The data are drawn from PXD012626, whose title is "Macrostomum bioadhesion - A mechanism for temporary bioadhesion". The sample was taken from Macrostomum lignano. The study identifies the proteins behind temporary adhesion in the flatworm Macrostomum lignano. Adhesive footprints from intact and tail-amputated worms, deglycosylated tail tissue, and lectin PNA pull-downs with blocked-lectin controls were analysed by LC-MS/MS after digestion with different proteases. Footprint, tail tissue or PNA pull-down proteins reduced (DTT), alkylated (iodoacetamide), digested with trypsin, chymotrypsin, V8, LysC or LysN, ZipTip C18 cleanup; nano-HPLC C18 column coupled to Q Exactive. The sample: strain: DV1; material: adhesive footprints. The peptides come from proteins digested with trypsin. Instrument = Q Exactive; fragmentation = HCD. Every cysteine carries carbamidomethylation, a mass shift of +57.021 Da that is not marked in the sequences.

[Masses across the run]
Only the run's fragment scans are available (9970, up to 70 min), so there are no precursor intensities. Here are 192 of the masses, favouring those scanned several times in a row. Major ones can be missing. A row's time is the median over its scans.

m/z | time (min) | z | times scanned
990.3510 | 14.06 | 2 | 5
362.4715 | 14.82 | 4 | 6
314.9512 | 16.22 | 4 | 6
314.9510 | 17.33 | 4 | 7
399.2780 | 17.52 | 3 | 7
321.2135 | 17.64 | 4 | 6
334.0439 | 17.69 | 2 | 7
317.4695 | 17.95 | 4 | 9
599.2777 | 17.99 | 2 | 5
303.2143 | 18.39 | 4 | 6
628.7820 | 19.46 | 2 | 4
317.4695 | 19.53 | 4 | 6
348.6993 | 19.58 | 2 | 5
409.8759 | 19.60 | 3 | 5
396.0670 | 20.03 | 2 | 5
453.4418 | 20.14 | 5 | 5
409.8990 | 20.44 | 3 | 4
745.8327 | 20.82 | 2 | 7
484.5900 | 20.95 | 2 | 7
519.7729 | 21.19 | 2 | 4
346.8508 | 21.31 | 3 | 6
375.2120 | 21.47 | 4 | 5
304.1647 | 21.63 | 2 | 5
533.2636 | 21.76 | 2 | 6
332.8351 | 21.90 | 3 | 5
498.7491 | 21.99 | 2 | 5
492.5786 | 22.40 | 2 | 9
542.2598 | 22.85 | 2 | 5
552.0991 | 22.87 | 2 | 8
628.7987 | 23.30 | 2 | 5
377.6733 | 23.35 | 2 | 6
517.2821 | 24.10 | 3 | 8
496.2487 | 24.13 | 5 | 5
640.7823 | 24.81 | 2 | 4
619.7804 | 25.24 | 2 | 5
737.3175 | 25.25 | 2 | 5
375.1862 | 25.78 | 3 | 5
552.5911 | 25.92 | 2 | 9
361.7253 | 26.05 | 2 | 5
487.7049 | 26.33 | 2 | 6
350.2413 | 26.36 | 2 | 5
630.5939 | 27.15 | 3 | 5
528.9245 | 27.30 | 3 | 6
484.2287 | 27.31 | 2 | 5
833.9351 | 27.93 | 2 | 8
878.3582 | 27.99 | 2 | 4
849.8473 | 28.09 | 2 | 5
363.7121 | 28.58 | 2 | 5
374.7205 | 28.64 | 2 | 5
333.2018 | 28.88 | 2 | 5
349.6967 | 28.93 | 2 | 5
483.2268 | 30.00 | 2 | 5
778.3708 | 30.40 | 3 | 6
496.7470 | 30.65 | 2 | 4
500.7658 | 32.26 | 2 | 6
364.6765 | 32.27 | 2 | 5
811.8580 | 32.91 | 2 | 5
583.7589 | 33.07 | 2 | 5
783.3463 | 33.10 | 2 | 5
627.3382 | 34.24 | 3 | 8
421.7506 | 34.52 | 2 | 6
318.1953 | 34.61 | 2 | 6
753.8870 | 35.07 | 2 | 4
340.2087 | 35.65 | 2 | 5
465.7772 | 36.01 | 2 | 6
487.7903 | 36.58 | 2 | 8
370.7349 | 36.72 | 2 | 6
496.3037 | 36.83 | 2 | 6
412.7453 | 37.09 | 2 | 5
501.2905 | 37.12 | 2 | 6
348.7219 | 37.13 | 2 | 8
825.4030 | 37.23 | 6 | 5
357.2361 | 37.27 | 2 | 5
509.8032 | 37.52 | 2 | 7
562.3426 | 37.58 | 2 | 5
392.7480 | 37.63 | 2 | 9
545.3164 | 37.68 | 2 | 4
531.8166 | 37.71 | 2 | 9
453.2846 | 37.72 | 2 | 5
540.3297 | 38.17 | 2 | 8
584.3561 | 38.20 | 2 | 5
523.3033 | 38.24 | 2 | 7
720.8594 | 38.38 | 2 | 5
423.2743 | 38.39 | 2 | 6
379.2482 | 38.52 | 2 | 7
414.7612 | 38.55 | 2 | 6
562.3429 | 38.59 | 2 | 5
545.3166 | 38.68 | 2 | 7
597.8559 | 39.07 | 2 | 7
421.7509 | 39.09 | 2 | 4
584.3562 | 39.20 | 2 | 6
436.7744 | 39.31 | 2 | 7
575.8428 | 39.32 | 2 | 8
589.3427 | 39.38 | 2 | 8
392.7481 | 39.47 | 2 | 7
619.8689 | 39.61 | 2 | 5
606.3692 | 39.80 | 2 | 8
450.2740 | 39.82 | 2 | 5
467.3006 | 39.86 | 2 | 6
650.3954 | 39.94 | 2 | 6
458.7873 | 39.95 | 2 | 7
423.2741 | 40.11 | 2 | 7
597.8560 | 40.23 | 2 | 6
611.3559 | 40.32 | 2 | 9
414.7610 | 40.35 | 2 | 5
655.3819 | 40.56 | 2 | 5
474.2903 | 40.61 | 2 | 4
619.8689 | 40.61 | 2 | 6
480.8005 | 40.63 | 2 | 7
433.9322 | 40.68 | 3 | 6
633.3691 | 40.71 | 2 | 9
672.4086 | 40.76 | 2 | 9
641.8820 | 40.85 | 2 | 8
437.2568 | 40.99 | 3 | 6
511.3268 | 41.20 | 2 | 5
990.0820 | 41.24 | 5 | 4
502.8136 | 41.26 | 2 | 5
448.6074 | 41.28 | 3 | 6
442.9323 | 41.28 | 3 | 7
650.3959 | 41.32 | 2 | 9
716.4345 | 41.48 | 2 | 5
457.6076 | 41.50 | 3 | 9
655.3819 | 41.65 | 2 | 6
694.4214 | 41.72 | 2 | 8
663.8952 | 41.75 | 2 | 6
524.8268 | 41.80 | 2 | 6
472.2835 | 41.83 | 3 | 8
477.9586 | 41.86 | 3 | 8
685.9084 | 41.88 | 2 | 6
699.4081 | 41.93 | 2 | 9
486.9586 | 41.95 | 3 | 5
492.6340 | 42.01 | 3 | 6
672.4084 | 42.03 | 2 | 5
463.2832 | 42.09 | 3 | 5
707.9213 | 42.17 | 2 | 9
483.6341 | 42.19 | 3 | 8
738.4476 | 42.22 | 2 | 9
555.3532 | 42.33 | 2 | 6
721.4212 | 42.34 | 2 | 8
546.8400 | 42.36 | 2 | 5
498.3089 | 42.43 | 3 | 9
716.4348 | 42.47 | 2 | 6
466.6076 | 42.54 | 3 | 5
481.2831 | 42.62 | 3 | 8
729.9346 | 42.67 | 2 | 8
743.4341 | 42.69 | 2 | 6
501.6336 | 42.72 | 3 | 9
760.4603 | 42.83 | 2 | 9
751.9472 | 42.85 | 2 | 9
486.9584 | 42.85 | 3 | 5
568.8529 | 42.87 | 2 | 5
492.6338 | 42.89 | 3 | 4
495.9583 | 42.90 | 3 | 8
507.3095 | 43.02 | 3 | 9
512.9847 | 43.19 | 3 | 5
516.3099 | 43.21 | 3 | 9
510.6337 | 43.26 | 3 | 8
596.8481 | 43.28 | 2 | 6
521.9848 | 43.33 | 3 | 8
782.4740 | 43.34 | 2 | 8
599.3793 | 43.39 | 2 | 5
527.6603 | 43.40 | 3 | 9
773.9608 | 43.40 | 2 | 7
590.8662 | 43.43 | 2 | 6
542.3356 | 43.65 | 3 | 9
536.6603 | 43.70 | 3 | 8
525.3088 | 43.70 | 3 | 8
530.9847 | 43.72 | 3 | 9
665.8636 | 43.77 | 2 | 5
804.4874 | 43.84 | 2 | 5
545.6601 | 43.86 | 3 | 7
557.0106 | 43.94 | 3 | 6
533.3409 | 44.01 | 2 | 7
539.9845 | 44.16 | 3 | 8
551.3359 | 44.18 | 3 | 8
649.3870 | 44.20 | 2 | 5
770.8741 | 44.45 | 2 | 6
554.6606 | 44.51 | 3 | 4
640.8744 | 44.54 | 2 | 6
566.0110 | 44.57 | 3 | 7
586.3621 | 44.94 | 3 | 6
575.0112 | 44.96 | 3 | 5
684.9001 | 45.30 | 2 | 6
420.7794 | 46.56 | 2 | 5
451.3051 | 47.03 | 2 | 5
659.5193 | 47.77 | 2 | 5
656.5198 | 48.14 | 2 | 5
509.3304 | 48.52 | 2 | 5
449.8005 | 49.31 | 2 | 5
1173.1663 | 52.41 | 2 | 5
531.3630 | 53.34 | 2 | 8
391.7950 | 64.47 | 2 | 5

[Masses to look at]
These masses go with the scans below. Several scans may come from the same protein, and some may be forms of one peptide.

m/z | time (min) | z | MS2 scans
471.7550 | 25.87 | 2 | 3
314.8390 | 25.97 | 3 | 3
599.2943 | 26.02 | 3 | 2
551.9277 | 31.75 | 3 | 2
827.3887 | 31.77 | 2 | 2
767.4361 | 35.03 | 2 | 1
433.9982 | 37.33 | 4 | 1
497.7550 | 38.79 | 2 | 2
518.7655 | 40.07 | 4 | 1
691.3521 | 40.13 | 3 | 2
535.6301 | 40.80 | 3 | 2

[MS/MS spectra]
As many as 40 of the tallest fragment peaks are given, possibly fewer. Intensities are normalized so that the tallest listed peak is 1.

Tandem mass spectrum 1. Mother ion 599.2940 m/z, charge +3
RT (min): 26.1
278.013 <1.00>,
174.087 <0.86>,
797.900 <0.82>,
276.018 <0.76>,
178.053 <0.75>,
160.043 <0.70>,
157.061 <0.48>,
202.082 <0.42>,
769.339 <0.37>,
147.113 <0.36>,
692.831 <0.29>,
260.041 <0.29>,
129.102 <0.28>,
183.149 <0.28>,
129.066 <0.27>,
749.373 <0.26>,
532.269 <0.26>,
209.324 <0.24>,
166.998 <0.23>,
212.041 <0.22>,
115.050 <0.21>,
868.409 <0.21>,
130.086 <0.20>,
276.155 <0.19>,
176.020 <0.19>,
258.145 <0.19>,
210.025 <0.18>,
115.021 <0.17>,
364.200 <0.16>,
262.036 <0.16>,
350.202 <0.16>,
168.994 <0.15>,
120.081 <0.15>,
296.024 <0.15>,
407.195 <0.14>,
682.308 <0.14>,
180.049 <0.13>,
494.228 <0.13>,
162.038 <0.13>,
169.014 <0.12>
Possible identities:
  NSPICRTVVSSTSMEK (near certain)
From: VWFA domain-containing protein (A0A1I8G8D6)
Marked peaks:
ion	m/z
y1-H2O	129.102
y1-NH3	130.086
y1	147.113
a2	174.087
b2	202.082
y2-H2O	258.145
y2	276.155
y3	407.195
y4	494.228
y14+++	532.269
y6	682.308
y12++	692.831
y13++	749.373
y7	769.339
y14++	797.900
y8	868.409

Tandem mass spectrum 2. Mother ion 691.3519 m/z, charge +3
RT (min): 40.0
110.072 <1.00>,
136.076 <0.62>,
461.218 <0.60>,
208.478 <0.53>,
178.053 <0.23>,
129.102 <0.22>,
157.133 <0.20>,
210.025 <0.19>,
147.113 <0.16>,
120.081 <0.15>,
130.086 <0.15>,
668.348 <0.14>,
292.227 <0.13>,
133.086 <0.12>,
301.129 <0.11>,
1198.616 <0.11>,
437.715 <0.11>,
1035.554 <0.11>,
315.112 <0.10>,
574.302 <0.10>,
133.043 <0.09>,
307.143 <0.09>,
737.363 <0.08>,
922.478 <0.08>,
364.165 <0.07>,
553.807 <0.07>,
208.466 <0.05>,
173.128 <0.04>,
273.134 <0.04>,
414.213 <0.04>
Possible identities:
  NDIRIFYLYHYIPGCK (near certain)
From: VWFA domain-containing protein (A0A1I8G8D6)
Marked peaks:
ion	m/z
immonium H	110.072
immonium F	120.081
y1-H2O	129.102
y1-NH3	130.086
immonium C(cam)	133.043
immonium Y	136.076
y1	147.113
int. YH-CO	273.134
int. YH	301.129
y2	307.143
int. PGC	315.112
y3	364.165
int. LYH	414.213
y7++	437.715
y4	461.218
y5	574.302
b10++	668.348
y6	737.363
b7	922.478
b8	1035.554
b9	1198.616

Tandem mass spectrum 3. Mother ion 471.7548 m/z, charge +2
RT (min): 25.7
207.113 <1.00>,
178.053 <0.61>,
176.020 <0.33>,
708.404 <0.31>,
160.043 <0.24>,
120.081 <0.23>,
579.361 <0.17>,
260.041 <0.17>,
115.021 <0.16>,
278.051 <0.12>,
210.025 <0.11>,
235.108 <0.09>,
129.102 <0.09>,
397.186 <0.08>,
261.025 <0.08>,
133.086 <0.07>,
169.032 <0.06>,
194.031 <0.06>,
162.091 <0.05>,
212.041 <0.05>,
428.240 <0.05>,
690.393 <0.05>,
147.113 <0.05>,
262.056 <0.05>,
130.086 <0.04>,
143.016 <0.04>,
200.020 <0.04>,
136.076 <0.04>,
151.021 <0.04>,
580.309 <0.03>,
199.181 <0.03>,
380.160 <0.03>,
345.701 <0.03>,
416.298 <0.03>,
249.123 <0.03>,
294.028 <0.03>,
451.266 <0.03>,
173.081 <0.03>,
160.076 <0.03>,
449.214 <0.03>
Possible identities:
  SFEYRLK (near certain)
From: VWFA domain-containing protein (A0A1I8G8D6)
Marked peaks:
ion	m/z
immonium F	120.081
y1-H2O	129.102
y1-NH3	130.086
immonium Y	136.076
y1	147.113
a2	207.113
b2	235.108
y5-H2O++	345.701
y3	416.298
y6++	428.240
int. EYR	449.214
y4	579.361
y5-H2O	690.393
y5	708.404

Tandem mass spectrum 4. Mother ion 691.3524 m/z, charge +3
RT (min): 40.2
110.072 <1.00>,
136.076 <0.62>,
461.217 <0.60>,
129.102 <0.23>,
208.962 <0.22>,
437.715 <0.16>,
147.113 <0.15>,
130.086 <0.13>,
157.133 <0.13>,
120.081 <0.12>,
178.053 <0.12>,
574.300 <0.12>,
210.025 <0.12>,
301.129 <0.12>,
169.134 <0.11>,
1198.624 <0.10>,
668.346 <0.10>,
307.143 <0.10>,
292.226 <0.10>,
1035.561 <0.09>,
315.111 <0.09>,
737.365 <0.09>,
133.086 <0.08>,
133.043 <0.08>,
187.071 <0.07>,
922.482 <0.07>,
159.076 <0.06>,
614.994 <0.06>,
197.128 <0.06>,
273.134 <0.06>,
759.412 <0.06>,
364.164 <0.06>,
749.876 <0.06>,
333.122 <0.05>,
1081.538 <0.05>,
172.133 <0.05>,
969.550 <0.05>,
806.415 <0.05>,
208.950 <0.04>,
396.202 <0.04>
The same precursor as scan 2 and at about the same time. Shared peaks include that scan's b10++, y1, y2, y3, y4, y5, y6 and y7++.
Possible identities:
  NDIRIFYLYHYIPGCK (near certain)
From: VWFA domain-containing protein (A0A1I8G8D6)
Marked peaks:
ion	m/z
immonium H	110.072
immonium F	120.081
y1-H2O	129.102
y1-NH3	130.086
immonium C(cam)	133.043
immonium Y	136.076
y1	147.113
int. YH-CO	273.134
int. YH	301.129
y2	307.143
int. PGC	315.111
y3	364.164
y7++	437.715
y4	461.217
y5	574.300
y14+++	614.994
b10++	668.346
y6	737.365
b11++	749.876
b6	759.412
b12++	806.415
b7	922.482
b8	1035.561
b9	1198.624

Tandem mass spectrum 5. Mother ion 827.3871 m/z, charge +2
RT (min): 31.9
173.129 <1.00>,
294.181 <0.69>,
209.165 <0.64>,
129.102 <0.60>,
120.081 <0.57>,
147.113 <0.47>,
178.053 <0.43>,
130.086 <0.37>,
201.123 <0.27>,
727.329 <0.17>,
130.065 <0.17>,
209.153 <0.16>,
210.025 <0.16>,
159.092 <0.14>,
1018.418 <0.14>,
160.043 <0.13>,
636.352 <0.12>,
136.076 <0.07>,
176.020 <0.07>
Possible identities:
  TVSCDSRPDGWVFK (very likely)
From: VWFA domain-containing protein (A0A1I8G8D6)
Marked peaks:
ion	m/z
immonium F	120.081
y1-H2O	129.102
y1-NH3	130.086
y1	147.113
immonium W	159.092
a2	173.129
b2	201.123
y2	294.181
y5	636.352
y12++	727.329
b9	1018.418

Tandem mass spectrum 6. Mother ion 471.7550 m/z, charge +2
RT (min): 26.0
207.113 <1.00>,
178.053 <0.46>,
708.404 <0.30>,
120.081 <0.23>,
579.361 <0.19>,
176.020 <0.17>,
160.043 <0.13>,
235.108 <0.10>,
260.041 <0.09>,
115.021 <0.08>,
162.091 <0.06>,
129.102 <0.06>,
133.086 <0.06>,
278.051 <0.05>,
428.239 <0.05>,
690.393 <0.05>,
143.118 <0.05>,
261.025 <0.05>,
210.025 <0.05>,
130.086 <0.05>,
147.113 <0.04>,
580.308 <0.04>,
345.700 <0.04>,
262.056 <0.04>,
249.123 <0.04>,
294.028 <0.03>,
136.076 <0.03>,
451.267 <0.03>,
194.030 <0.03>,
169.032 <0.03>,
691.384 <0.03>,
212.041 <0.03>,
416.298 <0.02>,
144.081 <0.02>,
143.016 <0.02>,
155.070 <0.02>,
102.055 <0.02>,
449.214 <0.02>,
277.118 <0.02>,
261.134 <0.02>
Same precursor as scan 3 and at about the same time. Shared peaks include that scan's b2, y1, y3, y4, y5 and y6++.
Possible identities:
  SFEYRLK (near certain)
From: VWFA domain-containing protein (A0A1I8G8D6)
Marked peaks:
ion	m/z
immonium E	102.055
immonium F	120.081
y1-H2O	129.102
y1-NH3	130.086
immonium Y	136.076
y1	147.113
a2	207.113
b2	235.108
int. FE-CO	249.123
int. FE	277.118
y5-H2O++	345.700
y3	416.298
y6++	428.239
int. EYR	449.214
y4	579.361
y5-H2O	690.393
y5	708.404

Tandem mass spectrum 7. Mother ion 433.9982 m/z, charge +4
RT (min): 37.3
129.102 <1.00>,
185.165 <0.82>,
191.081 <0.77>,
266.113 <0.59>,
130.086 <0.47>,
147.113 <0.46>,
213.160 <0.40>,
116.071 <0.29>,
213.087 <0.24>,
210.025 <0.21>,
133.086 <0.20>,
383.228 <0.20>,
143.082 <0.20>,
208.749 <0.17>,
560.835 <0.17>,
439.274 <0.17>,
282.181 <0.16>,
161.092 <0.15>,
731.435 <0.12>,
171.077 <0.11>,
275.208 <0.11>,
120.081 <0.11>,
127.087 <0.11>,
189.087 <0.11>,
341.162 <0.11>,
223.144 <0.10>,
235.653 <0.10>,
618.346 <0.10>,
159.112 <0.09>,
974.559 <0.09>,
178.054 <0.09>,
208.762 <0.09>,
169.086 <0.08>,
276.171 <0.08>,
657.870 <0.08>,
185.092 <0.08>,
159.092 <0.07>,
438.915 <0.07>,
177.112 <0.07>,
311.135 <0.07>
Possible identities:
  VLSTPDGSVWRLFKK (very likely)
From: VWFA domain-containing protein (A0A1I8G8D6)
Marked peaks:
ion	m/z
immonium F	120.081
y1-H2O	129.102
y1-NH3	130.086
y1	147.113
immonium W	159.092
a2	185.165
b2	213.160
y2	275.208
b3-H2O	282.181
b4-H2O	383.228
y6++	439.274
y9++	560.835
y10++	618.346
y11-H2O++	657.870

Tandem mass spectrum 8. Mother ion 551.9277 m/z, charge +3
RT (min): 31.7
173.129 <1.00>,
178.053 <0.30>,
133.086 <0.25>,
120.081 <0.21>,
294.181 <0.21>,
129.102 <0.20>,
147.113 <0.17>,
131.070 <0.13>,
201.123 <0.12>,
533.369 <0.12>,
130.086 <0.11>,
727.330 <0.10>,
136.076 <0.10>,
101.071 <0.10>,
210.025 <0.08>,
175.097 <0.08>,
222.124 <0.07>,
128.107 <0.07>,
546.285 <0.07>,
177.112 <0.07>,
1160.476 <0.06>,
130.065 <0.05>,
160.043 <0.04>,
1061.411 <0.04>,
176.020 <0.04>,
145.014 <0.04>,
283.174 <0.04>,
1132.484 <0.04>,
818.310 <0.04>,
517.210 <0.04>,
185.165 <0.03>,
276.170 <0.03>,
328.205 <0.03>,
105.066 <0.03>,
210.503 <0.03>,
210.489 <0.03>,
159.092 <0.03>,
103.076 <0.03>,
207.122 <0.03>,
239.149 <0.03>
The same neutral mass as scan 5, at another charge and at about the same time. Recurring here: scan 5's b2, y1, y2 and y12++.
Possible identities:
  TVSCDSRPDGWVFK (very likely)
From: VWFA domain-containing protein (A0A1I8G8D6)
Marked peaks:
ion	m/z
immonium F	120.081
y1-H2O	129.102
y1-NH3	130.086
y1	147.113
immonium W	159.092
a2	173.129
b2	201.123
y2-H2O	276.170
y2	294.181
y9++	546.285
y12++	727.330

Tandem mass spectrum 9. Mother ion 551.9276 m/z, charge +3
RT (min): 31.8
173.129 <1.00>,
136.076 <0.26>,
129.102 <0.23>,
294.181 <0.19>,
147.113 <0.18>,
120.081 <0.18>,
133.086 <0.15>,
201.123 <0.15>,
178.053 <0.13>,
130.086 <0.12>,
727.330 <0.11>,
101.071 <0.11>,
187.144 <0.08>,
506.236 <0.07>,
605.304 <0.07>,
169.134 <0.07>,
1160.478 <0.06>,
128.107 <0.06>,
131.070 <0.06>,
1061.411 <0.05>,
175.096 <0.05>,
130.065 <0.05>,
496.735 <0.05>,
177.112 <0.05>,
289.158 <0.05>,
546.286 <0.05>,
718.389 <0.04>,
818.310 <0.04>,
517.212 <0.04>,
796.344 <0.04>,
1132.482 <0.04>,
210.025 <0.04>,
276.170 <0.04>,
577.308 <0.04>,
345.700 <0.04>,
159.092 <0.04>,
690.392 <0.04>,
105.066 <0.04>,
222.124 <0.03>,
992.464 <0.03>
The same precursor as scan 8 and at about the same time. The peaks in common include scan 8's b2, y1, y2, y9++ and y12++.
Possible identities:
  TVSCDSRPDGWVFK (very likely)
From: VWFA domain-containing protein (A0A1I8G8D6)
Marked peaks:
ion	m/z
immonium F	120.081
y1-H2O	129.102
y1-NH3	130.086
y1	147.113
immonium W	159.092
a2	173.129
b2	201.123
y2-H2O	276.170
y2	294.181
y9++	546.286
y12++	727.330

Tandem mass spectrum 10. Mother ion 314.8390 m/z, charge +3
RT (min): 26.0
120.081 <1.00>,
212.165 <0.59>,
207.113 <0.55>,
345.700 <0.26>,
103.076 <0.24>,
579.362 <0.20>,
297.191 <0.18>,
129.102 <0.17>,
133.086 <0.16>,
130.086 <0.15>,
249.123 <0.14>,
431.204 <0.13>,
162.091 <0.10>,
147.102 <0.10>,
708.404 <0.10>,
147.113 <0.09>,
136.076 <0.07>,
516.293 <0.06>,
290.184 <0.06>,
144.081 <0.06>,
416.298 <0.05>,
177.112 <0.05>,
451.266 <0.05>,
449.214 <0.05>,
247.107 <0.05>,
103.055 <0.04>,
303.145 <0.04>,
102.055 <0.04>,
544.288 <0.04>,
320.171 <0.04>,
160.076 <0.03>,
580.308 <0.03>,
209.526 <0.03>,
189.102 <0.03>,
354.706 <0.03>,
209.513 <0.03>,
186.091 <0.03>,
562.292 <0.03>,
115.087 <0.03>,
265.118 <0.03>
The same neutral mass as scan 3, at another charge and at about the same time. The peaks in common include that scan's y1, y3, y4 and y5.
Possible identities:
  SFEYRLK (very likely)
From: VWFA domain-containing protein (A0A1I8G8D6)
Marked peaks:
ion	m/z
immonium E	102.055
immonium F	120.081
y1-H2O	129.102
y1-NH3	130.086
immonium Y	136.076
y1	147.113
a2	207.113
y4++	290.184
int. YR	320.171
y5-H2O++	345.700
y5++	354.706
y3	416.298
int. EYR-H2O	431.204
int. EYR	449.214
y4	579.362
y5	708.404

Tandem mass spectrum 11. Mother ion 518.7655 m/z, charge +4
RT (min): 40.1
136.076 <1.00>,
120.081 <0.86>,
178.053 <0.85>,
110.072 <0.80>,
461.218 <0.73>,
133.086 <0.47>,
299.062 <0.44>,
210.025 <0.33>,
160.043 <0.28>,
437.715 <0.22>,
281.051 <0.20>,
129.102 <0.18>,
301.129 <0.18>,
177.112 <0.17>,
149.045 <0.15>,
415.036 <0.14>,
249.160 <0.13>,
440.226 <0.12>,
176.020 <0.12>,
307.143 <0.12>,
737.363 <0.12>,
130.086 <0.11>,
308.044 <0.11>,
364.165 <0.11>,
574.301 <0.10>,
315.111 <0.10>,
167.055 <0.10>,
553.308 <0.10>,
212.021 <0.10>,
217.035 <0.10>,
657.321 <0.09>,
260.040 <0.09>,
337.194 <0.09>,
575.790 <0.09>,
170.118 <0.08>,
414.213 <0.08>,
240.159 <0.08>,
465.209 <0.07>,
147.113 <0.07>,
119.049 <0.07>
The same neutral mass as scan 2, in a different charge state and at about the same time. Shared peaks include that scan's y1, y2, y3, y4, y5, y6 and y7++.
Possible identities:
  NDIRIFYLYHYIPGCK (near certain)
From: VWFA domain-containing protein (A0A1I8G8D6)
Marked peaks:
ion	m/z
immonium H	110.072
immonium F	120.081
y1-H2O	129.102
y1-NH3	130.086
immonium Y	136.076
y1	147.113
int. YH	301.129
y2	307.143
int. PGC	315.111
y3	364.165
int. LYH	414.213
y7++	437.715
y4	461.218
y5	574.301
y9++	575.790
y10++	657.321
y6	737.363

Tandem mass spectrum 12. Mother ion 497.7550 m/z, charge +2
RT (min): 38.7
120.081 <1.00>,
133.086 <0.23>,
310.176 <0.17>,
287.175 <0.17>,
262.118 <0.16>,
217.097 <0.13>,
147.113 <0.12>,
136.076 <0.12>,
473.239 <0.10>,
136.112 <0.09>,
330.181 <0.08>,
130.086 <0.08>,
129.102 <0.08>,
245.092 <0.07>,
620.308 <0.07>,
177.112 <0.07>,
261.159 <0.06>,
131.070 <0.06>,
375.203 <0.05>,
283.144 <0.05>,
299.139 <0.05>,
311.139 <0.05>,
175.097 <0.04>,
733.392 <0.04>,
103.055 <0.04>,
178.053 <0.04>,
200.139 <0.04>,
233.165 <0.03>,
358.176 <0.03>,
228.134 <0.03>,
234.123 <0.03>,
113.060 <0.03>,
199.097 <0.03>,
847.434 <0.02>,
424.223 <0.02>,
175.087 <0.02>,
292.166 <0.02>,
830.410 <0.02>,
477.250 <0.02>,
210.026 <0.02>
Possible identities:
  FNIFYYK (near certain)
From: VWFA domain-containing protein (A0A1I8G8D6)
Marked peaks:
ion	m/z
immonium F	120.081
y1-H2O	129.102
y1-NH3	130.086
immonium Y	136.076
y1	147.113
int. NI-CO	200.139
int. NI	228.134
int. IF-CO	233.165
a2	234.123
b2-NH3	245.092
int. IF	261.159
b2	262.118
int. FY-CO	283.144
y2-H2O	292.166
y2	310.176
int. FY	311.139
b3-NH3	358.176
b3	375.203
y6++	424.223
y3	473.239
y4	620.308
y5	733.392
y6-NH3	830.410
y6	847.434

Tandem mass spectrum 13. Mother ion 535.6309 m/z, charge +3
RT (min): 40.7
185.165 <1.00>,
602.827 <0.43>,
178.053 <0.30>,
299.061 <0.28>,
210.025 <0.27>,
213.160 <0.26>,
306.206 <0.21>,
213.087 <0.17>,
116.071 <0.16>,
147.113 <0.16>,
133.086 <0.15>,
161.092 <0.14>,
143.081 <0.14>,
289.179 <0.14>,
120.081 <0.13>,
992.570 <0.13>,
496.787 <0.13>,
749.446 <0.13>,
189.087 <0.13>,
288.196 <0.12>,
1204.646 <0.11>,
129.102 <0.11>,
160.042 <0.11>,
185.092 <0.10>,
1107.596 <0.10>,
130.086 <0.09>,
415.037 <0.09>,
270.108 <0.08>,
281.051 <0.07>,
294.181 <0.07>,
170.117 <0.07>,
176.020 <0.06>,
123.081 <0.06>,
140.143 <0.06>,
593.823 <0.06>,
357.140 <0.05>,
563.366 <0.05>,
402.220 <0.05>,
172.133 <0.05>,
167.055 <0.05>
Compared with scan 7, this peptide measures about 128.09 Da lighter. Shared peaks include scan 7's b2 and y1. Moved by the same mass, divided by the ion's charge: scan 7's y9++ to 496.787 (y8++ here).
Possible identities:
  VLSTPDGSVWRLFK (near certain)
From: VWFA domain-containing protein (A0A1I8G8D6)
Marked peaks:
ion	m/z
immonium F	120.081
y1-H2O	129.102
y1-NH3	130.086
y1	147.113
int. ST-CO	161.092
int. PD-CO	185.092
a2	185.165
int. ST	189.087
int. PD	213.087
b2	213.160
int. PDG	270.108
y2	294.181
int. PDGS	357.140
y8++	496.787
y4	563.366
y10-H2O++	593.823
y10++	602.827
y5	749.446
y8	992.570
y9	1107.596
y10	1204.646

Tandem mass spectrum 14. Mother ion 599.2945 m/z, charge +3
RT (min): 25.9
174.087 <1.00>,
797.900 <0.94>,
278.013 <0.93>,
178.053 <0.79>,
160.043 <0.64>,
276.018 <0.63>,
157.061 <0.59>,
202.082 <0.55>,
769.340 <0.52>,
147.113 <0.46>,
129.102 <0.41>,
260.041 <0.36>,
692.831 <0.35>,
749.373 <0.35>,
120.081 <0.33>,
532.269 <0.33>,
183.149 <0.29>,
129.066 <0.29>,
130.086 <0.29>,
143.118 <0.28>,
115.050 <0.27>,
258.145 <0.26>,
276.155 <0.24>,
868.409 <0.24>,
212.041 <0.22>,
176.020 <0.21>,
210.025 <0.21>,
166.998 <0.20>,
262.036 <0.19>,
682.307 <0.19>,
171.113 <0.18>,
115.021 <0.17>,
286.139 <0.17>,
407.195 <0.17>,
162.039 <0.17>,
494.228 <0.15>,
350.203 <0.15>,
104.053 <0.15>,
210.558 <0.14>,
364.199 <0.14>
The same precursor as scan 1 and at about the same time. The peaks in common include that scan's y4, y6, y7, y8, y12++, y13++, y14++ and y14+++.
Possible identities:
  NSPICRTVVSSTSMEK (near certain)
From: VWFA domain-containing protein (A0A1I8G8D6)
Marked peaks:
ion	m/z
immonium M	104.053
y1-H2O	129.102
y1-NH3	130.086
y1	147.113
a2	174.087
b2	202.082
y2-H2O	258.145
y2	276.155
y3	407.195
y4	494.228
y14+++	532.269
y6	682.307
y12++	692.831
y13++	749.373
y7	769.340
y14++	797.900
y8	868.409

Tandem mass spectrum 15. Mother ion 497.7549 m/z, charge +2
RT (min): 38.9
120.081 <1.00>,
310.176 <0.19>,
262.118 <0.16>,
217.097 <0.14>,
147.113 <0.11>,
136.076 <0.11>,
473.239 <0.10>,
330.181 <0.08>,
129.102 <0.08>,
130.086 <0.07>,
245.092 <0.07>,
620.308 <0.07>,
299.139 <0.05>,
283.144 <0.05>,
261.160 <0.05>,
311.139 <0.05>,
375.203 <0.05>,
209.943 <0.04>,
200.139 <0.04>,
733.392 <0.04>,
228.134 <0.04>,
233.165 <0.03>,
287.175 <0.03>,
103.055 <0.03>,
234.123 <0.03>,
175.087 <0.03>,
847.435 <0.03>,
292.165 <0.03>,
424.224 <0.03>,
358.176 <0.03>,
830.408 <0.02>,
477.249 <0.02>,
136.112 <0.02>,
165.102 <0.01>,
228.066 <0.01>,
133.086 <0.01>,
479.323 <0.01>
Same precursor as scan 12 and at about the same time. Recurring here: that scan's b3, y1, y2, y3, y4, y5, y6 and y6++.
Possible identities:
  FNIFYYK (near certain)
From: VWFA domain-containing protein (A0A1I8G8D6)
Marked peaks:
ion	m/z
immonium F	120.081
y1-H2O	129.102
y1-NH3	130.086
immonium Y	136.076
y1	147.113
int. NI-CO	200.139
int. NI	228.134
int. IF-CO	233.165
a2	234.123
b2-NH3	245.092
int. IF	261.160
b2	262.118
int. FY-CO	283.144
y2-H2O	292.165
y2	310.176
int. FY	311.139
b3-NH3	358.176
b3	375.203
y6++	424.224
y3	473.239
y4	620.308
y5	733.392
y6-NH3	830.408
y6	847.435

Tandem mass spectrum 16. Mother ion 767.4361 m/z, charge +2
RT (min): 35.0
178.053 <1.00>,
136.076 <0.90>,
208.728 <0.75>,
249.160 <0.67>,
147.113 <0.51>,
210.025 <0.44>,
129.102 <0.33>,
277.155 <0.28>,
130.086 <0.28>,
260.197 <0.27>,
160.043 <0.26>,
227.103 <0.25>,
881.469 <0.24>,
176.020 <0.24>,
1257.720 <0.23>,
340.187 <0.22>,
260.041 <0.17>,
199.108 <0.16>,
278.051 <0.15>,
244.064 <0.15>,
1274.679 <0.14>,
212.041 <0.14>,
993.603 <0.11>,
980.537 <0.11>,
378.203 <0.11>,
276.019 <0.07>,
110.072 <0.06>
Possible identities:
  YLTYISRTYILK (very likely)
From: VWFA domain-containing protein (A0A1I8G8D6)
Marked peaks:
ion	m/z
y1-H2O	129.102
y1-NH3	130.086
immonium Y	136.076
y1	147.113
a2	249.160
y2	260.197
b2	277.155
b3	378.203
y8	993.603
y10	1257.720
b10	1274.679

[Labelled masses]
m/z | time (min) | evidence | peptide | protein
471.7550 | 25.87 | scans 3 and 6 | SFEYRLK | VWFA domain-containing protein (A0A1I8G8D6)
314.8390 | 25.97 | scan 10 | SFEYRLK | VWFA domain-containing protein (A0A1I8G8D6)
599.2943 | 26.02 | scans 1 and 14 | NSPICRTVVSSTSMEK | VWFA domain-containing protein (A0A1I8G8D6)
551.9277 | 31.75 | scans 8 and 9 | TVSCDSRPDGWVFK | VWFA domain-containing protein (A0A1I8G8D6)
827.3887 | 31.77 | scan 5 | TVSCDSRPDGWVFK | VWFA domain-containing protein (A0A1I8G8D6)
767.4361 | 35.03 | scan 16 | YLTYISRTYILK | VWFA domain-containing protein (A0A1I8G8D6)
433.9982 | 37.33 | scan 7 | VLSTPDGSVWRLFKK | VWFA domain-containing protein (A0A1I8G8D6)
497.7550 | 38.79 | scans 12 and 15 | FNIFYYK | VWFA domain-containing protein (A0A1I8G8D6)
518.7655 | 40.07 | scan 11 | NDIRIFYLYHYIPGCK | VWFA domain-containing protein (A0A1I8G8D6)
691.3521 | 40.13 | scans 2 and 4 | NDIRIFYLYHYIPGCK | VWFA domain-containing protein (A0A1I8G8D6)
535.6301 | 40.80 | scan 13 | VLSTPDGSVWRLFK | VWFA domain-containing protein (A0A1I8G8D6)

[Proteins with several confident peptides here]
- Scans 1, 2, 3, 4, 5, 6, 7, 8, 9, 10, 11, 12, 13, 14, 15 and 16: 8 peptides of VWFA domain-containing protein (A0A1I8G8D6). These scans cover residues 1383-1389, 1393-1408, 1432-1438, 1479-1490, 1504-1517, 1566-1581 and 1606-1620 of its 6131 residues.